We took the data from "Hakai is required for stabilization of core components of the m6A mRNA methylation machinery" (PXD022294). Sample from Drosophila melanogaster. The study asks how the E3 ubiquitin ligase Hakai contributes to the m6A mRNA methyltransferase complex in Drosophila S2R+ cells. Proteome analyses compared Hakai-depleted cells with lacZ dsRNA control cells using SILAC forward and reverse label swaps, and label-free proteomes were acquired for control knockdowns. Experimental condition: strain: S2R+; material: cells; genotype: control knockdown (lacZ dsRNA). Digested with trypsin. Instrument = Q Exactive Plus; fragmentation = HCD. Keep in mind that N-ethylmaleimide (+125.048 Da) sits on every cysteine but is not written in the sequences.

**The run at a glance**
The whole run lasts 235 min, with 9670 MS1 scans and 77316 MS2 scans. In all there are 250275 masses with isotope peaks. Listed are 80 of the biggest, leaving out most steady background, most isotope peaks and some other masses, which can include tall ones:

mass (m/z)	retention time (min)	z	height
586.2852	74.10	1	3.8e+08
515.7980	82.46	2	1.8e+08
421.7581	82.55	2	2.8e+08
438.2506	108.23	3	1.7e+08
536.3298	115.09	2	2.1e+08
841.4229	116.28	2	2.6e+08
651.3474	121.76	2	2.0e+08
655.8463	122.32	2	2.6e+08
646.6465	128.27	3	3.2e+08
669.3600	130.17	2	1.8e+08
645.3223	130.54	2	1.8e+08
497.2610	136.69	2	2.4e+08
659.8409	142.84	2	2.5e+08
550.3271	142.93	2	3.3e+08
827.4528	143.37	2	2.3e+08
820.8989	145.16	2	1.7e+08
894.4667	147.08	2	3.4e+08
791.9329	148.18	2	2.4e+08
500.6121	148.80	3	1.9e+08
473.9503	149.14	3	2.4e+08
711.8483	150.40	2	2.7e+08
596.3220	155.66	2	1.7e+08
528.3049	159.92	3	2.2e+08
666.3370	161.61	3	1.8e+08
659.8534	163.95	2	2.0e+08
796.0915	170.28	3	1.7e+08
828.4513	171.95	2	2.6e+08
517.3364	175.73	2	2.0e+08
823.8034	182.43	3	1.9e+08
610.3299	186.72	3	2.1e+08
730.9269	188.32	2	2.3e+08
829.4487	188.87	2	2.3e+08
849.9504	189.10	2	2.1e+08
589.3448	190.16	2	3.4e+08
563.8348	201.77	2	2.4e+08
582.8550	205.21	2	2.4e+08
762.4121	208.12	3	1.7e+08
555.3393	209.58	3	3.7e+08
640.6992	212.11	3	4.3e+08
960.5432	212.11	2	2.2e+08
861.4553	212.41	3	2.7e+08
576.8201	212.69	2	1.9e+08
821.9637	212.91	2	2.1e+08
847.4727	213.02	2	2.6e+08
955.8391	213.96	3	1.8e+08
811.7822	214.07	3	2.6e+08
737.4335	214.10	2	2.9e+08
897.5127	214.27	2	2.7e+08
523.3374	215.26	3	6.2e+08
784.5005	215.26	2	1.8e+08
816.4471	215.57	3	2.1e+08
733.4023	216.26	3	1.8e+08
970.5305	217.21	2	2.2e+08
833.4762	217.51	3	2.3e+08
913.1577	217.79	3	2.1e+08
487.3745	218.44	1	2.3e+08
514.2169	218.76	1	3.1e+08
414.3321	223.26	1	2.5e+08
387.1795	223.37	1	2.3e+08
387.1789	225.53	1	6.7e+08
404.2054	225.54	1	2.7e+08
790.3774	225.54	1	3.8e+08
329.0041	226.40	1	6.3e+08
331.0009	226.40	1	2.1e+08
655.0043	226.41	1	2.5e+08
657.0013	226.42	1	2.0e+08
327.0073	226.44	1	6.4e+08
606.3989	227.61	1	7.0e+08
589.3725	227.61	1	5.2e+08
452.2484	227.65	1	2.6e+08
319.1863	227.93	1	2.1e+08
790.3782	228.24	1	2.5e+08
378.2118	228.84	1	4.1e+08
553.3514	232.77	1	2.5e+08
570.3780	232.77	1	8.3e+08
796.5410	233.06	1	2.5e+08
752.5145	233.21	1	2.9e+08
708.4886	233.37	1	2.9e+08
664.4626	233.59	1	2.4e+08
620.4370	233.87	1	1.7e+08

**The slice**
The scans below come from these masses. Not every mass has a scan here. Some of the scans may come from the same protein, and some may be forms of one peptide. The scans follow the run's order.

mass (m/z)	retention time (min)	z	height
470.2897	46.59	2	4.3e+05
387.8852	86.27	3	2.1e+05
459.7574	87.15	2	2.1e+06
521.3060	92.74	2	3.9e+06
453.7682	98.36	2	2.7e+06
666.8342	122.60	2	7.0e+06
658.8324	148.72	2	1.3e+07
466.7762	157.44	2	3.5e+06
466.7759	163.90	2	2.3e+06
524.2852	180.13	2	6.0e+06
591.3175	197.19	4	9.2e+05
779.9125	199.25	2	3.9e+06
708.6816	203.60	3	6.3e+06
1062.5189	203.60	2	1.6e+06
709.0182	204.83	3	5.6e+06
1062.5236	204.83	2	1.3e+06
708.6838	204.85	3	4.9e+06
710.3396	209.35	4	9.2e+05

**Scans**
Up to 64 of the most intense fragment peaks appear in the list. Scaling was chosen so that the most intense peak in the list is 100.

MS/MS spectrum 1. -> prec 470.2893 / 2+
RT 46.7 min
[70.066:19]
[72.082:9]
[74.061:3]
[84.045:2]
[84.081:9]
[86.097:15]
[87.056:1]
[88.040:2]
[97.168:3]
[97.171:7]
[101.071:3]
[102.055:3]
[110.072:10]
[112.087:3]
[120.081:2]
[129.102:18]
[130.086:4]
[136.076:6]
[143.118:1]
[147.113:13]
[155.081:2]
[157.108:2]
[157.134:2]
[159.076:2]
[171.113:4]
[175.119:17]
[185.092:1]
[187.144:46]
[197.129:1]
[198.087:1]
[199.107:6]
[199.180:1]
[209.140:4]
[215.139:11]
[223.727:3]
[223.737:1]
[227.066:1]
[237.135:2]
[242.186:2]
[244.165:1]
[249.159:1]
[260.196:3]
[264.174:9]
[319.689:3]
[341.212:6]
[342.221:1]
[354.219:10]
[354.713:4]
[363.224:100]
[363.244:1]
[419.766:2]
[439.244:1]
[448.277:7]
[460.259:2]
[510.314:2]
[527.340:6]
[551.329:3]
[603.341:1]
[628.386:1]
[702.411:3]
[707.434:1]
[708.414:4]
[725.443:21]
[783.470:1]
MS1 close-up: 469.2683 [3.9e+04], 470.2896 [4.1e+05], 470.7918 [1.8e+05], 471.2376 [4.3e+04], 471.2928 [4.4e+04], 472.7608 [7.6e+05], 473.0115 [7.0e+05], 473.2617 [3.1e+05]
Best match: TIPTPVRR (likely, 80%) or another sequence or form (long shot, 20%)
Marked peaks:
y6++: 363.224
a2: 187.144
y6: 725.443
imm(P): 70.066
y1: 175.119
imm(L/I): 86.097
b2: 215.139
y6-H2O++: 354.219
y4++: 264.174
imm(V): 72.082
y4: 527.340
internal PT: 199.107
y6-NH3: 708.414
internal PT-CO: 171.113
y6-NH3++: 354.713
a1: 74.061
imm(R-NH3): 112.087
internal PTPVR: 551.329
y1-H2O: 157.108
y7++: 419.766
y4-NH3: 510.314
y5: 628.386
y6-H2O: 707.434
b2-H2O: 197.129

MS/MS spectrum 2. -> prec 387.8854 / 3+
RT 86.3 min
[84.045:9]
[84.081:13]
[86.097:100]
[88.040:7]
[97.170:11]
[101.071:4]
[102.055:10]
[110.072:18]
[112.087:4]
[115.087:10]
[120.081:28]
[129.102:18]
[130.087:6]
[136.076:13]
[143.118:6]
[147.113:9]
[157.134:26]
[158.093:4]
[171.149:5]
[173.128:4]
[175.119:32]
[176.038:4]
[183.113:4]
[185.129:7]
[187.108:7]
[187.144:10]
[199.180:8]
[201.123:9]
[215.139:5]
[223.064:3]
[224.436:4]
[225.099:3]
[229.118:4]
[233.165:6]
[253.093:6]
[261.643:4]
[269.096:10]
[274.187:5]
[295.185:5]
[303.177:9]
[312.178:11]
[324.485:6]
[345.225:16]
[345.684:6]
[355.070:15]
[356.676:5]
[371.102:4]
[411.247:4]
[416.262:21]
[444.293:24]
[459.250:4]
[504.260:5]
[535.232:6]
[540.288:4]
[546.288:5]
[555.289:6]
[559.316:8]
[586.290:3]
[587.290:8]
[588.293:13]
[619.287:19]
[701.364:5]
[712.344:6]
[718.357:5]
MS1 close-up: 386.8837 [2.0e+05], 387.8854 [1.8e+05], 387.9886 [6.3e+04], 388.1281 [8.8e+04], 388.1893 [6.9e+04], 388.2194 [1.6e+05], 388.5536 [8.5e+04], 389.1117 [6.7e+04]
Best match: SRIM(+15.99)DVVGIR (near certain, 99%)
Marked peaks:
imm(L/I): 86.097
y1: 175.119
y4: 444.293
b5: 619.287
y3: 345.225
imm(D): 88.040
b5-CH4SO: 555.289
b6: 718.357
b4: 504.260
y1-NH3: 158.093
imm(R-NH3): 112.087

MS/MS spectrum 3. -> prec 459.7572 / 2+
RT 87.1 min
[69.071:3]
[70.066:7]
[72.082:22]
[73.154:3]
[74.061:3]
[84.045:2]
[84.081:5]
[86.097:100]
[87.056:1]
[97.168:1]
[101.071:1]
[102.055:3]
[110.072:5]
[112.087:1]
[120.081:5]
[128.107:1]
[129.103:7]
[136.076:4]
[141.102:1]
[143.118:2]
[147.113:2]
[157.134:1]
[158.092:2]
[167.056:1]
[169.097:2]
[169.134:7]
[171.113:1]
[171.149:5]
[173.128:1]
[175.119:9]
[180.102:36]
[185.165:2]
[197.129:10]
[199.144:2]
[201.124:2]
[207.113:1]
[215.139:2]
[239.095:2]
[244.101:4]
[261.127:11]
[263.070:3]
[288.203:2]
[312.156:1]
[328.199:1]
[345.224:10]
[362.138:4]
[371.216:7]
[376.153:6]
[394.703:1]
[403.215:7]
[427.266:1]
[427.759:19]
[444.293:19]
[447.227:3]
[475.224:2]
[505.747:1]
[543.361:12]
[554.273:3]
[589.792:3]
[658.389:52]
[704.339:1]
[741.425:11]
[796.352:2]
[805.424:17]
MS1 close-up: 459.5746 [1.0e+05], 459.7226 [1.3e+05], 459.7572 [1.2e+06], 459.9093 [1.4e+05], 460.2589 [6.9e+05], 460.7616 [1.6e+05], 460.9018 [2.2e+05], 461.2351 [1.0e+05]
Compared with scan 2, the neutral mass is about 243.13 Da lighter. The peaks in common include scan 2's y1, y3 and y4. Shifted by that mass: that scan's b4 to 261.127 (b2 here), b5 to 376.153 (b3 here), b6 to 475.224 (b4 here).
Best match: IM(+15.99)DVVGIR (near certain, 99%)
Marked peaks:
imm(L/I): 86.097
y6: 658.389
imm(V): 72.082
p-CH4SO++: 427.759
y4: 444.293
y7: 805.424
y5: 543.361
y7-CH4SO: 741.425
b2: 261.127
y3: 345.224
b2-CH4SO: 197.129
y1: 175.119
y7++: 403.215
y7-CH4SO++: 371.216
b3: 376.153
internal VV-CO: 171.149
internal M(+15.99)DV: 362.138
internal M(+15.99)D: 263.070
a4: 447.227
y2: 288.203
internal VV: 199.144
internal GI-CO: 143.118
b4: 475.224
y1-NH3: 158.092
y7-NH3++: 394.703
imm(R-NH3): 112.087
b3-CH4SO: 312.156
internal GI: 171.113
y4-NH3: 427.266
y3-NH3: 328.199

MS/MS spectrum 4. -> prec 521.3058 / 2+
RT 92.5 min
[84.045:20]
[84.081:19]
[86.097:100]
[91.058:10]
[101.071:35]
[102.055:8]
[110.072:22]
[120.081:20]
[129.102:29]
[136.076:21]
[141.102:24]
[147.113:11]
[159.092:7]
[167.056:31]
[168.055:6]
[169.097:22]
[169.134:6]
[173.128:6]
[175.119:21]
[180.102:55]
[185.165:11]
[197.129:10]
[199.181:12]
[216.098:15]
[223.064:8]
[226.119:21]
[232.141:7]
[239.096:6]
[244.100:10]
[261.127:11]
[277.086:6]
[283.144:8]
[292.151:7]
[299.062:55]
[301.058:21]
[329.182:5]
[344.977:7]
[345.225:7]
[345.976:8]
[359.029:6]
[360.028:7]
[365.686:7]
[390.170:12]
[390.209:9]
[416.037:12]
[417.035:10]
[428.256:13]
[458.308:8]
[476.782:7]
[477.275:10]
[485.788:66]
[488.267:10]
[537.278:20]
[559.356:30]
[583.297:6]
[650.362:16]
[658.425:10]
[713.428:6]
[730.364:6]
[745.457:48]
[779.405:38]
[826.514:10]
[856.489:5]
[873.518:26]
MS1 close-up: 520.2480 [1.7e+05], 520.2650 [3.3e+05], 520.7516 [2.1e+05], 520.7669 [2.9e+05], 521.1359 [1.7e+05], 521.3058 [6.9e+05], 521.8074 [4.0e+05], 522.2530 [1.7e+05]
Best match: APQSVTILGR (near certain, 99%)
Marked peaks:
imm(L/I): 86.097
y9++: 485.788
y7: 745.457
imm(Q): 101.071
y5: 559.356
y8: 873.518
a2: 141.102
b2: 169.097
y1: 175.119
imm(Q-NH3): 84.045
y8-H2O++: 428.256
y9-NH3++: 477.275
y6: 658.425
y4: 458.308
y2: 232.141
y3: 345.225
y9-H2O++: 476.782
y8-NH3: 856.489

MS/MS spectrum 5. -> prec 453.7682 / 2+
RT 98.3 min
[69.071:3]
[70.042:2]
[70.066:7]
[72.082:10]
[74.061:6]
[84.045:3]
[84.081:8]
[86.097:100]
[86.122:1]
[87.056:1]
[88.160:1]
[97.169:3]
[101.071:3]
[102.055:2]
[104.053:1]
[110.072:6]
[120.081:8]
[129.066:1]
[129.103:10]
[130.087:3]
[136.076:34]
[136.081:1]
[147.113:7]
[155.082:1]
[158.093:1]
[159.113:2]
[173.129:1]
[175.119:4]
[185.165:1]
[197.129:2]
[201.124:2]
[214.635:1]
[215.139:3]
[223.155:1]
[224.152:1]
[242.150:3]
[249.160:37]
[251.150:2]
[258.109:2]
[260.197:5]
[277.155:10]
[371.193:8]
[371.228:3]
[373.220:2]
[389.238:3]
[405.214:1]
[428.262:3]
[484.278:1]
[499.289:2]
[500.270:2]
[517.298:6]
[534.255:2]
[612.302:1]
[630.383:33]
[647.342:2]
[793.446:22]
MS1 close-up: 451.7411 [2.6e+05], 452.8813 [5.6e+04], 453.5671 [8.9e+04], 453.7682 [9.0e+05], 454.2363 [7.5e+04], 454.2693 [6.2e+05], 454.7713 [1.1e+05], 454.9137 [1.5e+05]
Best match: IYLQEIK (near certain, 99%)
Marked peaks:
imm(L/I): 86.097
a2: 249.160
imm(Y): 136.076
y5: 630.383
y6: 793.446
y1-H2O: 129.103
b2: 277.155
internal LQE: 371.193
imm(K-NH3): 84.081
y1: 147.113
y4: 517.298
y2: 260.197
internal LQ: 242.150
y1-NH3: 130.087
imm(E-H2O): 84.045
imm(Q): 101.071
y3: 389.238
y3-H2O: 371.228
internal YLQE: 534.255
imm(E): 102.055
y4-NH3: 500.270
internal QE: 258.109
b5: 647.342
y4-H2O: 499.289
internal YLQ: 405.214
internal LQEI: 484.278

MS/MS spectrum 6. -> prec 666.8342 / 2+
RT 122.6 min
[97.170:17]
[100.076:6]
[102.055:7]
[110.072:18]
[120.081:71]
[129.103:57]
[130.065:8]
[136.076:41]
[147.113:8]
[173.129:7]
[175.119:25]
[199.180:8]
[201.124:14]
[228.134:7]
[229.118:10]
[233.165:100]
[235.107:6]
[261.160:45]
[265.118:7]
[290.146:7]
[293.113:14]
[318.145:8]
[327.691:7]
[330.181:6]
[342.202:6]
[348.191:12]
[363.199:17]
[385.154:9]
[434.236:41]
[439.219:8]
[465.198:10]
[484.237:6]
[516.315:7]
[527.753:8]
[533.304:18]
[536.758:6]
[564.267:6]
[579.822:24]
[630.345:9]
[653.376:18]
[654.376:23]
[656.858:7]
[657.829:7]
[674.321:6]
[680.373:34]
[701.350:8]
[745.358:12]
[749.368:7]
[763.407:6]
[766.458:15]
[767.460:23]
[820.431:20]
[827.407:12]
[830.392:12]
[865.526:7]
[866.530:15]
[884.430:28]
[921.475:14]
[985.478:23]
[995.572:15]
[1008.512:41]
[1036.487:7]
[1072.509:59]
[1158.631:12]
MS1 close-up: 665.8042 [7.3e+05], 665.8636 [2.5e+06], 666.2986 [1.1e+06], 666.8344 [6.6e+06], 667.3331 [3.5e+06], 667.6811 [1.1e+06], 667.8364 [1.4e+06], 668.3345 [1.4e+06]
Best match: LFSTGM(+15.99)FVASTR (near certain, 99%)
Marked peaks:
a2: 233.165
imm(F): 120.081
y10: 1072.509
b2: 261.160
y10-CH4SO: 1008.512
y4: 434.236
y6: 680.373
y8: 884.430
y1: 175.119
y9: 985.478
y8-CH4SO: 820.431
y5: 533.304
y3: 363.199
y9-CH4SO: 921.475
y7: 827.407
b3: 348.191
y10-H2O++: 527.753
p-H2O++: 657.829
y10++: 536.758
y9-H2O++: 484.237
b3-H2O: 330.181
y7-CH4SO: 763.407
internal FS: 235.107
Apparently also in the isolation window: ATYEVIHELVR, charge 2, m/z 665.36; its peaks: b4 465.198, y4 516.315, b5 564.267, y5 653.376, y6 766.458, y7 865.526

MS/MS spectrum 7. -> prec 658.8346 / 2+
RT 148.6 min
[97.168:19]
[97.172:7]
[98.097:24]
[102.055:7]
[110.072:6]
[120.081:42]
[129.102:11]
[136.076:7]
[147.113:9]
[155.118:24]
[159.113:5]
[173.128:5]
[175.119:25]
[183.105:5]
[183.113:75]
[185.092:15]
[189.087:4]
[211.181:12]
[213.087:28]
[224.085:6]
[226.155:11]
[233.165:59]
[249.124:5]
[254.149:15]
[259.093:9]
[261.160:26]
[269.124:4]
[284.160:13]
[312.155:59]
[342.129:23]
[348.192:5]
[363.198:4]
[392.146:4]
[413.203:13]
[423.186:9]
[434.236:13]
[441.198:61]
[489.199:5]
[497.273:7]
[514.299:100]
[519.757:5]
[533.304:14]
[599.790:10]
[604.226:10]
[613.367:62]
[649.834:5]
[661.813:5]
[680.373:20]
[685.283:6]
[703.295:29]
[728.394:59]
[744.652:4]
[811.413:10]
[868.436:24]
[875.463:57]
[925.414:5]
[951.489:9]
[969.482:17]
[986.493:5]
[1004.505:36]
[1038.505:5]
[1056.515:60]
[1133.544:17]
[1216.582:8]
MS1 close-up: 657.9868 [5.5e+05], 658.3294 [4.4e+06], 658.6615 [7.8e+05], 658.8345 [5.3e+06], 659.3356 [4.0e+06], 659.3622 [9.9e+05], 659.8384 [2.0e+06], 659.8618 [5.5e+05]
Against scan 6, this peptide measures about 16.00 Da lighter. Shared peaks include that scan's b2, b3, y1, y3, y4, y5 and y6. Moved by the same mass: scan 6's y7 to 811.413, y8 to 868.436, y9 to 969.482, y10 to 1056.515.
Best match: LFSTGMFVASTR (near certain, 99%)
Marked peaks:
y10: 1056.515
a2: 233.165
imm(F): 120.081
b2: 261.160
y1: 175.119
y8: 868.436
y6: 680.373
y9: 969.482
y5: 533.304
y4: 434.236
y7: 811.413
p-H2O++: 649.834
b3: 348.192
y10-H2O: 1038.505
y10-H2O++: 519.757
y3: 363.198

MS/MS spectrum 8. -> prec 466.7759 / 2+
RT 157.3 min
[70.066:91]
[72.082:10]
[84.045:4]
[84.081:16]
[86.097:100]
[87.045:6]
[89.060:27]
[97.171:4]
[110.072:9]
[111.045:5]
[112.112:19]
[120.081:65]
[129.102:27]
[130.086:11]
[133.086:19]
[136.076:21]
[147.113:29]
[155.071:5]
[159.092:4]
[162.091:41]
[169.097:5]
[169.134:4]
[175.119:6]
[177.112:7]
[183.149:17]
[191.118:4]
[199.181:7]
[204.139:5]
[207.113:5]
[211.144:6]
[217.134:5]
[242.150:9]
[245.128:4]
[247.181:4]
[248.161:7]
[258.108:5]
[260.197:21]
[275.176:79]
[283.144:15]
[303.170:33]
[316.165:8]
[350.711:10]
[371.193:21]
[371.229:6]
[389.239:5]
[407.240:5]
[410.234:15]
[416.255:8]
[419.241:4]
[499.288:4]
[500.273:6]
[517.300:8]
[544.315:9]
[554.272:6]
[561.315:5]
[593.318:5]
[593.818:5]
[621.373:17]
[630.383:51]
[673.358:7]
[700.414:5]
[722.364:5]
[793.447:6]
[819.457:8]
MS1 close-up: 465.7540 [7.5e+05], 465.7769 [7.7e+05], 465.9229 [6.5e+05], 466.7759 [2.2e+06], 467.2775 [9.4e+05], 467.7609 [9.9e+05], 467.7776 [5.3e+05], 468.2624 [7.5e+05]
Relative to scan 5, the neutral mass is about 26.02 Da heavier. The peaks in common include that scan's y1, y2, y3, y4, y5 and y6. Moved by the same mass: that scan's b2 to 303.170, b5 to 673.358.
Best match: (+26.02)-IYLQEIK (very likely, 85%) or another sequence or form (long shot, 15%)
Marked peaks:
imm(L/I): 86.097
a2: 275.176
y5: 630.383
b2: 303.170
y1: 147.113
y1-H2O: 129.102
y2: 260.197
imm(Y): 136.076
internal LQE: 371.193
a1: 112.112
imm(K-NH3): 84.081
y1-NH3: 130.086
internal LQ: 242.150
b4: 544.315
y4: 517.300
b3: 416.255
b5: 673.358
y3-H2O: 371.229
y4-NH3: 500.273
y6: 793.447
internal QE: 258.108
y3: 389.239
imm(E-H2O): 84.045
y4-H2O: 499.288

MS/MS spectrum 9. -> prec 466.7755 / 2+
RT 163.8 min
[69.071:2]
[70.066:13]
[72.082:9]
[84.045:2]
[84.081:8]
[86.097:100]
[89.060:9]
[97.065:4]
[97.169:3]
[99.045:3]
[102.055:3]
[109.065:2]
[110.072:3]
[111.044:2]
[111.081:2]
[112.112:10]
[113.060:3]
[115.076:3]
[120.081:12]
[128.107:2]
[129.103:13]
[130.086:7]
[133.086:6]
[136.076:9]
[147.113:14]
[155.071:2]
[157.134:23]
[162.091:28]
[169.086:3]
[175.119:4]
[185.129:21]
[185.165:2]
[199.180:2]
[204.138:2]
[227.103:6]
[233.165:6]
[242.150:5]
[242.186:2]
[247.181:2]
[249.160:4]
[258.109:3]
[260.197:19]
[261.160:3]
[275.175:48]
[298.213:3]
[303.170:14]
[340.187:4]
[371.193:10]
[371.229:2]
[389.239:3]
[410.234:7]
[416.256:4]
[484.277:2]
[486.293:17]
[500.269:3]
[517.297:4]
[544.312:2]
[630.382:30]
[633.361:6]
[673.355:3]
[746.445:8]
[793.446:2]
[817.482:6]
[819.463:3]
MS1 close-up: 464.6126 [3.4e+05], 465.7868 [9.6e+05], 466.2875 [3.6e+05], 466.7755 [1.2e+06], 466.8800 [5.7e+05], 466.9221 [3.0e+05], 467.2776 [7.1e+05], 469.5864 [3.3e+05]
Same precursor as scan 8, but 6 min later. Recurring here: scan 8's b4, b5, y1, y2, y3, y4, y5 and y6.
Best match: (+26.02)-IYLQEIK (very likely, 85%) or another sequence or form (long shot, 15%)
Marked peaks:
imm(L/I): 86.097
a2: 275.175
y5: 630.382
y2: 260.197
y1: 147.113
b2: 303.170
y1-H2O: 129.103
internal LQE: 371.193
a1: 112.112
imm(Y): 136.076
imm(K-NH3): 84.081
y1-NH3: 130.086
internal LQ: 242.150
b3: 416.256
y4: 517.297
internal QE: 258.109
b5: 673.355
y3: 389.239
imm(E): 102.055
y4-NH3: 500.269
y3-H2O: 371.229
imm(E-H2O): 84.045
b4: 544.312
y2-H2O: 242.186
y6: 793.446
internal LQEI: 484.277

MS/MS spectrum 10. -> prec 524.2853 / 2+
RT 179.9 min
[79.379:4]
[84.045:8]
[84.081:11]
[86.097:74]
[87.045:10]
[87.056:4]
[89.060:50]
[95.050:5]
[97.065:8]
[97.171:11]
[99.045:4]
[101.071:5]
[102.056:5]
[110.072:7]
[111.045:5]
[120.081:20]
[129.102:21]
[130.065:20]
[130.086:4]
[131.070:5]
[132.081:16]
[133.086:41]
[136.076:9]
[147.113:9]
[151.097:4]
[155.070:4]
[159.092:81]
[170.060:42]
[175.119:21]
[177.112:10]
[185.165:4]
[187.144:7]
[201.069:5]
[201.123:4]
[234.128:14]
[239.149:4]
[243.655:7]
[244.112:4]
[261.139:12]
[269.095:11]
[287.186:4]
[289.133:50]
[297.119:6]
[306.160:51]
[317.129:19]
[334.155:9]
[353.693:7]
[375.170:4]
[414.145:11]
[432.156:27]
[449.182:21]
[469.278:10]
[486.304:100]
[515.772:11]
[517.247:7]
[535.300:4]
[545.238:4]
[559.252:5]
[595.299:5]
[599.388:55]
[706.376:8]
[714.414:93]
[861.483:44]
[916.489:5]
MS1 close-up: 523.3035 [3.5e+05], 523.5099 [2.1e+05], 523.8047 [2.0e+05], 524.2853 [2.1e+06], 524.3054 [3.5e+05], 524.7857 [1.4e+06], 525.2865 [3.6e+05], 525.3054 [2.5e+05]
Best match: WFDIPLTR (near certain, 99%)
Marked peaks:
y4: 486.304
y6: 714.414
imm(W): 159.092
imm(L/I): 86.097
y5: 599.388
a2: 306.160
y7: 861.483
b3: 449.182
y1: 175.119
imm(F): 120.081
p-NH3++: 515.772
y4-NH3: 469.278
b2: 334.155
y4++: 243.655

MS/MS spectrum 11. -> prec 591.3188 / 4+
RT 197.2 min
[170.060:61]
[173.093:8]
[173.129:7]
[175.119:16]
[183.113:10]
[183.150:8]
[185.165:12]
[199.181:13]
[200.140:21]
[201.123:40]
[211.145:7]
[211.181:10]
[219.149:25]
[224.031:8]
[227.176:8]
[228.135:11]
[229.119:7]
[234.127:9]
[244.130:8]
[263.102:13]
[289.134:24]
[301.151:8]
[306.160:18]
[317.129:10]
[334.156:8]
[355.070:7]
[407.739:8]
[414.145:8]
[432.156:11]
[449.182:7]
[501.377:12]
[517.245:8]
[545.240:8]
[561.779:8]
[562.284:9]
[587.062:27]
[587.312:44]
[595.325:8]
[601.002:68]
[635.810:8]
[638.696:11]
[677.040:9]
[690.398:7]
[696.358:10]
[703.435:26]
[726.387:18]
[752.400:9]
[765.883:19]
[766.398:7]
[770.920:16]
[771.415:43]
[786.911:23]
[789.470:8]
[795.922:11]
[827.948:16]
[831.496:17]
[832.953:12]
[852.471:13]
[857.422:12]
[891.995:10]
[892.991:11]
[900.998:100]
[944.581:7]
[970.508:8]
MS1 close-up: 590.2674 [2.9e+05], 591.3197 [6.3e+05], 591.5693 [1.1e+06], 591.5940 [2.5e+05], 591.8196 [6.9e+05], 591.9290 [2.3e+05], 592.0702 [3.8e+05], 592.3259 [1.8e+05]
Relative to scan 10, the neutral mass is about 1314.69 Da heavier. The peaks in common include that scan's b2 and b3. Shifted by that mass, divided by the ion's charge: that scan's y4++ to 900.998 (y15++ here).
Best match: WFDIPLTREEMLQSDKLLK (near certain, 99%)
Marked peaks:
y15++: 900.998
y15+++: 601.002
p-NH3++++ isotope: 587.312
p-NH3++++: 587.062
y6: 703.435
a2: 306.160
y7: 831.496
y14++: 852.471
y4: 501.377
y16+++: 638.696
y15-H2O++: 891.995
y17+++: 677.040
b10-NH3++: 635.810
y7-NH3++: 407.739
b2: 334.156
b3: 449.182
y8: 944.581

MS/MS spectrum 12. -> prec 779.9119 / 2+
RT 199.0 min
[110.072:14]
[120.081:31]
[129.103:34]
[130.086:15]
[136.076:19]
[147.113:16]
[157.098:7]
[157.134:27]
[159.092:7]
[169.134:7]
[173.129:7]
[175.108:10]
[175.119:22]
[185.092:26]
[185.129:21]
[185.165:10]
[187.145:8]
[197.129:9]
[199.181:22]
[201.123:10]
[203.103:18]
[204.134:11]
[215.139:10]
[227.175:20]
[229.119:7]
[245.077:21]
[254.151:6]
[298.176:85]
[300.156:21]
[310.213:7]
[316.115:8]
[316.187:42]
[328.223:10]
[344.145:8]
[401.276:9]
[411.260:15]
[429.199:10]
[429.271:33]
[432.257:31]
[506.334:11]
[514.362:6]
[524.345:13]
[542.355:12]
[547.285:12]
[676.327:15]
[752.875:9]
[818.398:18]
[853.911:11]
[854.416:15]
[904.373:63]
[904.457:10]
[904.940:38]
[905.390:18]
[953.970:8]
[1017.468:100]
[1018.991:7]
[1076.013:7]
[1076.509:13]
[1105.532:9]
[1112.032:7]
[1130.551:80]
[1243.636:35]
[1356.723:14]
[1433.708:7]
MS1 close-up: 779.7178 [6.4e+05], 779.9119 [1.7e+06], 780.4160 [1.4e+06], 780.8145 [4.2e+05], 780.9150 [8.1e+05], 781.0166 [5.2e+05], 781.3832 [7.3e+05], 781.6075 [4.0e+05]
Best match: TTLLLLCEDGSLR (near certain, 99%)
Marked peaks:
y8: 1017.468
b3-H2O: 298.176
y9: 1130.551
b3: 316.187
y10: 1243.636
b4: 429.271
y4: 432.257
b2-H2O: 185.092
internal LL-CO: 199.181
y1: 175.119
internal ED: 245.077
internal LL: 227.175
b2: 203.103
y6: 676.327
b4-H2O: 411.260
y11: 1356.723
b5-H2O: 524.345
b5: 542.355
y5: 547.285
a2: 175.108
internal TLL: 328.223
internal TL: 215.139
internal SL: 201.123
a4: 401.276
internal TL-H2O: 197.129
internal TL-CO: 187.145
internal TLL-H2O: 310.213
internal SL-CO: 173.129
a5: 514.362

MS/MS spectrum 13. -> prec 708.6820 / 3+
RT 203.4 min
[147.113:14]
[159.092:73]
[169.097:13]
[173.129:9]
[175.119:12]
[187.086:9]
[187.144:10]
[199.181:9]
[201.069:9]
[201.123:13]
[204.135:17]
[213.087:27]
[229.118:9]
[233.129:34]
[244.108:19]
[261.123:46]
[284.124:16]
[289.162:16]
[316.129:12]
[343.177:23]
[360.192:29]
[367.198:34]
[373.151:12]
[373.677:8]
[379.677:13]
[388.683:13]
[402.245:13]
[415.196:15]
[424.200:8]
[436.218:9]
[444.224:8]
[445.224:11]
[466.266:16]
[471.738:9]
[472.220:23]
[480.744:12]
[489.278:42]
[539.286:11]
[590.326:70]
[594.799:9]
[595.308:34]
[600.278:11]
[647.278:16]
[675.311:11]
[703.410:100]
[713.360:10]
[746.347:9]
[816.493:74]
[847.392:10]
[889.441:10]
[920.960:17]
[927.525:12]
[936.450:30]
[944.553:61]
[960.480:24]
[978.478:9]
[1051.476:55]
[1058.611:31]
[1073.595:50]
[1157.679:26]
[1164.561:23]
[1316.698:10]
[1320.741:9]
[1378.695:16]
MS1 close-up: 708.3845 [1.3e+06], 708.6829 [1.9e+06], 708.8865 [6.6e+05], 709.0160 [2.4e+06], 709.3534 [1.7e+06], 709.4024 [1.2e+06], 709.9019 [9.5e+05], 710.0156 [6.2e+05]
Best match: APDPEHVTLLDCIEVYGK (near certain, 99%)
Marked peaks:
y8: 1051.476
y5: 595.308
y3: 367.198
y7: 936.450
b9: 960.480
y9: 1164.561
y2: 204.135
y15++: 920.960
b3: 284.124
y11: 1378.695
y4: 466.266
b6: 647.278
b8-H2O++: 415.196
y1: 147.113
b2: 169.097
b9++: 480.744
internal PDPEHV: 675.311
b8: 847.392
b9-H2O++: 471.738
b7: 746.347
y16++: 978.478
b11++: 594.799
b7++: 373.677
b8++: 424.200

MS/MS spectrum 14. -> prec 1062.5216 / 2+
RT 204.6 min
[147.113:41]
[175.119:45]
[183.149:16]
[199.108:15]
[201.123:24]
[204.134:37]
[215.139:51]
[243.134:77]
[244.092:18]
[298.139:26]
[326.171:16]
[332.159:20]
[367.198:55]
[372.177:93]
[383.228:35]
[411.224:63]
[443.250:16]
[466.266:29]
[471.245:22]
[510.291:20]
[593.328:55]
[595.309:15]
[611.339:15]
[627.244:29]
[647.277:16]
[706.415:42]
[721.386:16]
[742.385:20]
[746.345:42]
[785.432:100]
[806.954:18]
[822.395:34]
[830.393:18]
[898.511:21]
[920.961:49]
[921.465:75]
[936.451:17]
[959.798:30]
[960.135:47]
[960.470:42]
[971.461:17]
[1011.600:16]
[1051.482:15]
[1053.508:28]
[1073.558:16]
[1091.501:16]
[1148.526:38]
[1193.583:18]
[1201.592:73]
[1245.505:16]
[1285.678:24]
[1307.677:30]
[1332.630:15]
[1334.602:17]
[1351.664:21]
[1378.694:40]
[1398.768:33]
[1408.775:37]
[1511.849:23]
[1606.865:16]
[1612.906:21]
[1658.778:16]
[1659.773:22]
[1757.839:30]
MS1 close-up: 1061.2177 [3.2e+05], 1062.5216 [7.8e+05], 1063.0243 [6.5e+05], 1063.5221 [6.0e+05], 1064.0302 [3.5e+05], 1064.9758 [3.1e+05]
The same neutral mass as scan 13, at another charge. Shared peaks include scan 13's y2, y3, y4, y5, y7, y8, y11 and y15++.
Best match: APDPEHVTLLDCIEVYGK (near certain, 99%)
Marked peaks:
y15++ isotope: 921.465
y3: 367.198
y15++: 920.961
b9: 960.470
b7: 746.345
y1: 147.113
y11: 1378.694
y2: 204.134
b15: 1757.839
y4: 466.266
p-H2O++: 1053.508
b14 isotope: 1659.773
y7: 936.451
internal TLLD: 443.250
b14: 1658.778
b6: 647.277
b10: 1073.558
y5: 595.309
y8: 1051.482

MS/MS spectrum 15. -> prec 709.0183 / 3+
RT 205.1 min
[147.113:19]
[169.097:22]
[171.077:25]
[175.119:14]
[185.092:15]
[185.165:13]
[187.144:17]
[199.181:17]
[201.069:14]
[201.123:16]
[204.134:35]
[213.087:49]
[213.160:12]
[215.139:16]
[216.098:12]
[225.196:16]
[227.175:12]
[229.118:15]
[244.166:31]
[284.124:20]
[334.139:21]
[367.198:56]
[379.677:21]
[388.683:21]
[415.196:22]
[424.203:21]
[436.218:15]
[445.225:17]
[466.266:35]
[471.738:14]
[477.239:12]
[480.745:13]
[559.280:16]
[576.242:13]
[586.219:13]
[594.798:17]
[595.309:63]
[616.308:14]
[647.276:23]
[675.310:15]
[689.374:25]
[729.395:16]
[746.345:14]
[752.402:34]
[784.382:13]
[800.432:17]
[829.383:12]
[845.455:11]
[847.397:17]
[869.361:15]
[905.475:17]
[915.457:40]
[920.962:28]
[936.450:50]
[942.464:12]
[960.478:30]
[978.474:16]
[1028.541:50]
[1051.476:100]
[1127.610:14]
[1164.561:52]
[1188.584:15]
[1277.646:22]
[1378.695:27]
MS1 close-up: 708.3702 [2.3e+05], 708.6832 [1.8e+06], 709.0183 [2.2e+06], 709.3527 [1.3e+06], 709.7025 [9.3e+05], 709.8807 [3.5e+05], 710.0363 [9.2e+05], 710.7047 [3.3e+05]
Best match: APDPEHVTLLDCIEVYGK with an M+1 precursor (near certain, 99%)
Marked peaks:
y8: 1051.476
y5: 595.309
y3: 367.198
y9: 1164.561
y7: 936.450
internal PD: 213.087
y4: 466.266
y2: 204.134
b9: 960.478
y15++: 920.962
y11: 1378.695
b6: 647.276
y10: 1277.646
b8-H2O++: 415.196
b2: 169.097
b8++: 424.203
b3: 284.124
y1: 147.113
b8: 847.397
internal LL-CO: 199.181
internal TL-CO: 187.144
b11++: 594.798
internal VT: 201.123
y16++: 978.474
internal TL: 215.139
internal PD-CO: 185.092
internal LD: 229.118
internal PDPEHV: 675.310
b11: 1188.584
b7: 746.345
b9-H2O++: 471.738
b9++: 480.745
internal DCIE: 586.219
internal PDPEH: 576.242
b8-H2O: 829.383
internal LL: 227.175
b9-H2O: 942.464

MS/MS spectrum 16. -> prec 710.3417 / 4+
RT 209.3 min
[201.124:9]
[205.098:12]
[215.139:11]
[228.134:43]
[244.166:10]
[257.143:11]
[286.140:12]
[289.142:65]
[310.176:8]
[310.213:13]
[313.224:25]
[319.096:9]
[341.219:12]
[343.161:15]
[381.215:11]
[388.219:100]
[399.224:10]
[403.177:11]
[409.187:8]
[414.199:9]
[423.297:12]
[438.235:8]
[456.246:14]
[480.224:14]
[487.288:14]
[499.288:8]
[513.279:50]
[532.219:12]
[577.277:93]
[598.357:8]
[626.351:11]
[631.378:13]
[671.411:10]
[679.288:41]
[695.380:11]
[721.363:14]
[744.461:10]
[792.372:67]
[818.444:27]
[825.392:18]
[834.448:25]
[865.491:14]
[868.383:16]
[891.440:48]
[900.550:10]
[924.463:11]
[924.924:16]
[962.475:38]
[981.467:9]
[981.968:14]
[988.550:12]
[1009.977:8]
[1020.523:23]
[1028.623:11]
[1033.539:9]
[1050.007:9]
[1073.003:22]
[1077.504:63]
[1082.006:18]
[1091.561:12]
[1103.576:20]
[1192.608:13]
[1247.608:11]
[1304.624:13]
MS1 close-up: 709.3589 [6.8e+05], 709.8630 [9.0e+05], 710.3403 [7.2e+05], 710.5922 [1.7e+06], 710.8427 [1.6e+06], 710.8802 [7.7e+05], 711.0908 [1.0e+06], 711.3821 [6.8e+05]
Best match: MANHLLEVM(+31.99)DCALHLLGSGVPASM(+15.99)R (long shot, 35%) or another sequence or form (likely, 65%)
Marked peaks:
y5: 577.277
b7-NH3: 792.372
y5++: 289.142
y5-CH4SO: 513.279
b8-NH3: 891.440
b19-H2O++: 1073.003
b19++: 1082.006
b14++: 868.383
b15++: 924.924
b16++ isotope: 981.968
y4: 480.224
y3++: 205.098
y5-CH4SO++: 257.143
b16++: 981.467
b17++: 1009.977
y3: 409.187

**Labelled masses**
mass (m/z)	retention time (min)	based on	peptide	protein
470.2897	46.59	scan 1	TIPTPVRR (uncertain)	poe, if the peptide is right
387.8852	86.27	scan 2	SRIM(+15.99)DVVGIR	poe
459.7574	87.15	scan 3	IM(+15.99)DVVGIR	poe
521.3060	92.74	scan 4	APQSVTILGR	poe
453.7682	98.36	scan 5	IYLQEIK	poe
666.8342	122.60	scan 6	LFSTGM(+15.99)FVASTR	poe
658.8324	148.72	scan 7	LFSTGMFVASTR	poe
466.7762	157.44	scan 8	(+26.02)-IYLQEIK	poe
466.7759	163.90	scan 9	(+26.02)-IYLQEIK	poe
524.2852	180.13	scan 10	WFDIPLTR	poe
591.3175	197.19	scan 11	WFDIPLTREEMLQSDKLLK	poe
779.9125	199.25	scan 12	TTLLLLCEDGSLR	poe
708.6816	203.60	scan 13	APDPEHVTLLDCIEVYGK	poe
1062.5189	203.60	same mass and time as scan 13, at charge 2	APDPEHVTLLDCIEVYGK	poe
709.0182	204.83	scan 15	APDPEHVTLLDCIEVYGK with an M+1 precursor	poe
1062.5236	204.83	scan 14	APDPEHVTLLDCIEVYGK	poe
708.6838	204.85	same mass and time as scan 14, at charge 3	APDPEHVTLLDCIEVYGK	poe
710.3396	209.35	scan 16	MANHLLEVM(+31.99)DCALHLLGSGVPASM(+15.99)R (only a guess)	poe, if the peptide is right

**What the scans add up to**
- Scans 2, 3, 4, 5, 6, 7, 8, 9, 10, 11, 12, 13, 14 and 15: 9 peptides of Protein purity of essence (poe, Q9VLT5). These scans cover residues 2327-2333, 2339-2348, 2357-2369, 2474-2485, 2517-2526, 2537-2555 and 2561-2578 of its 5322 residues. Scans 1 and 16 may belong here too.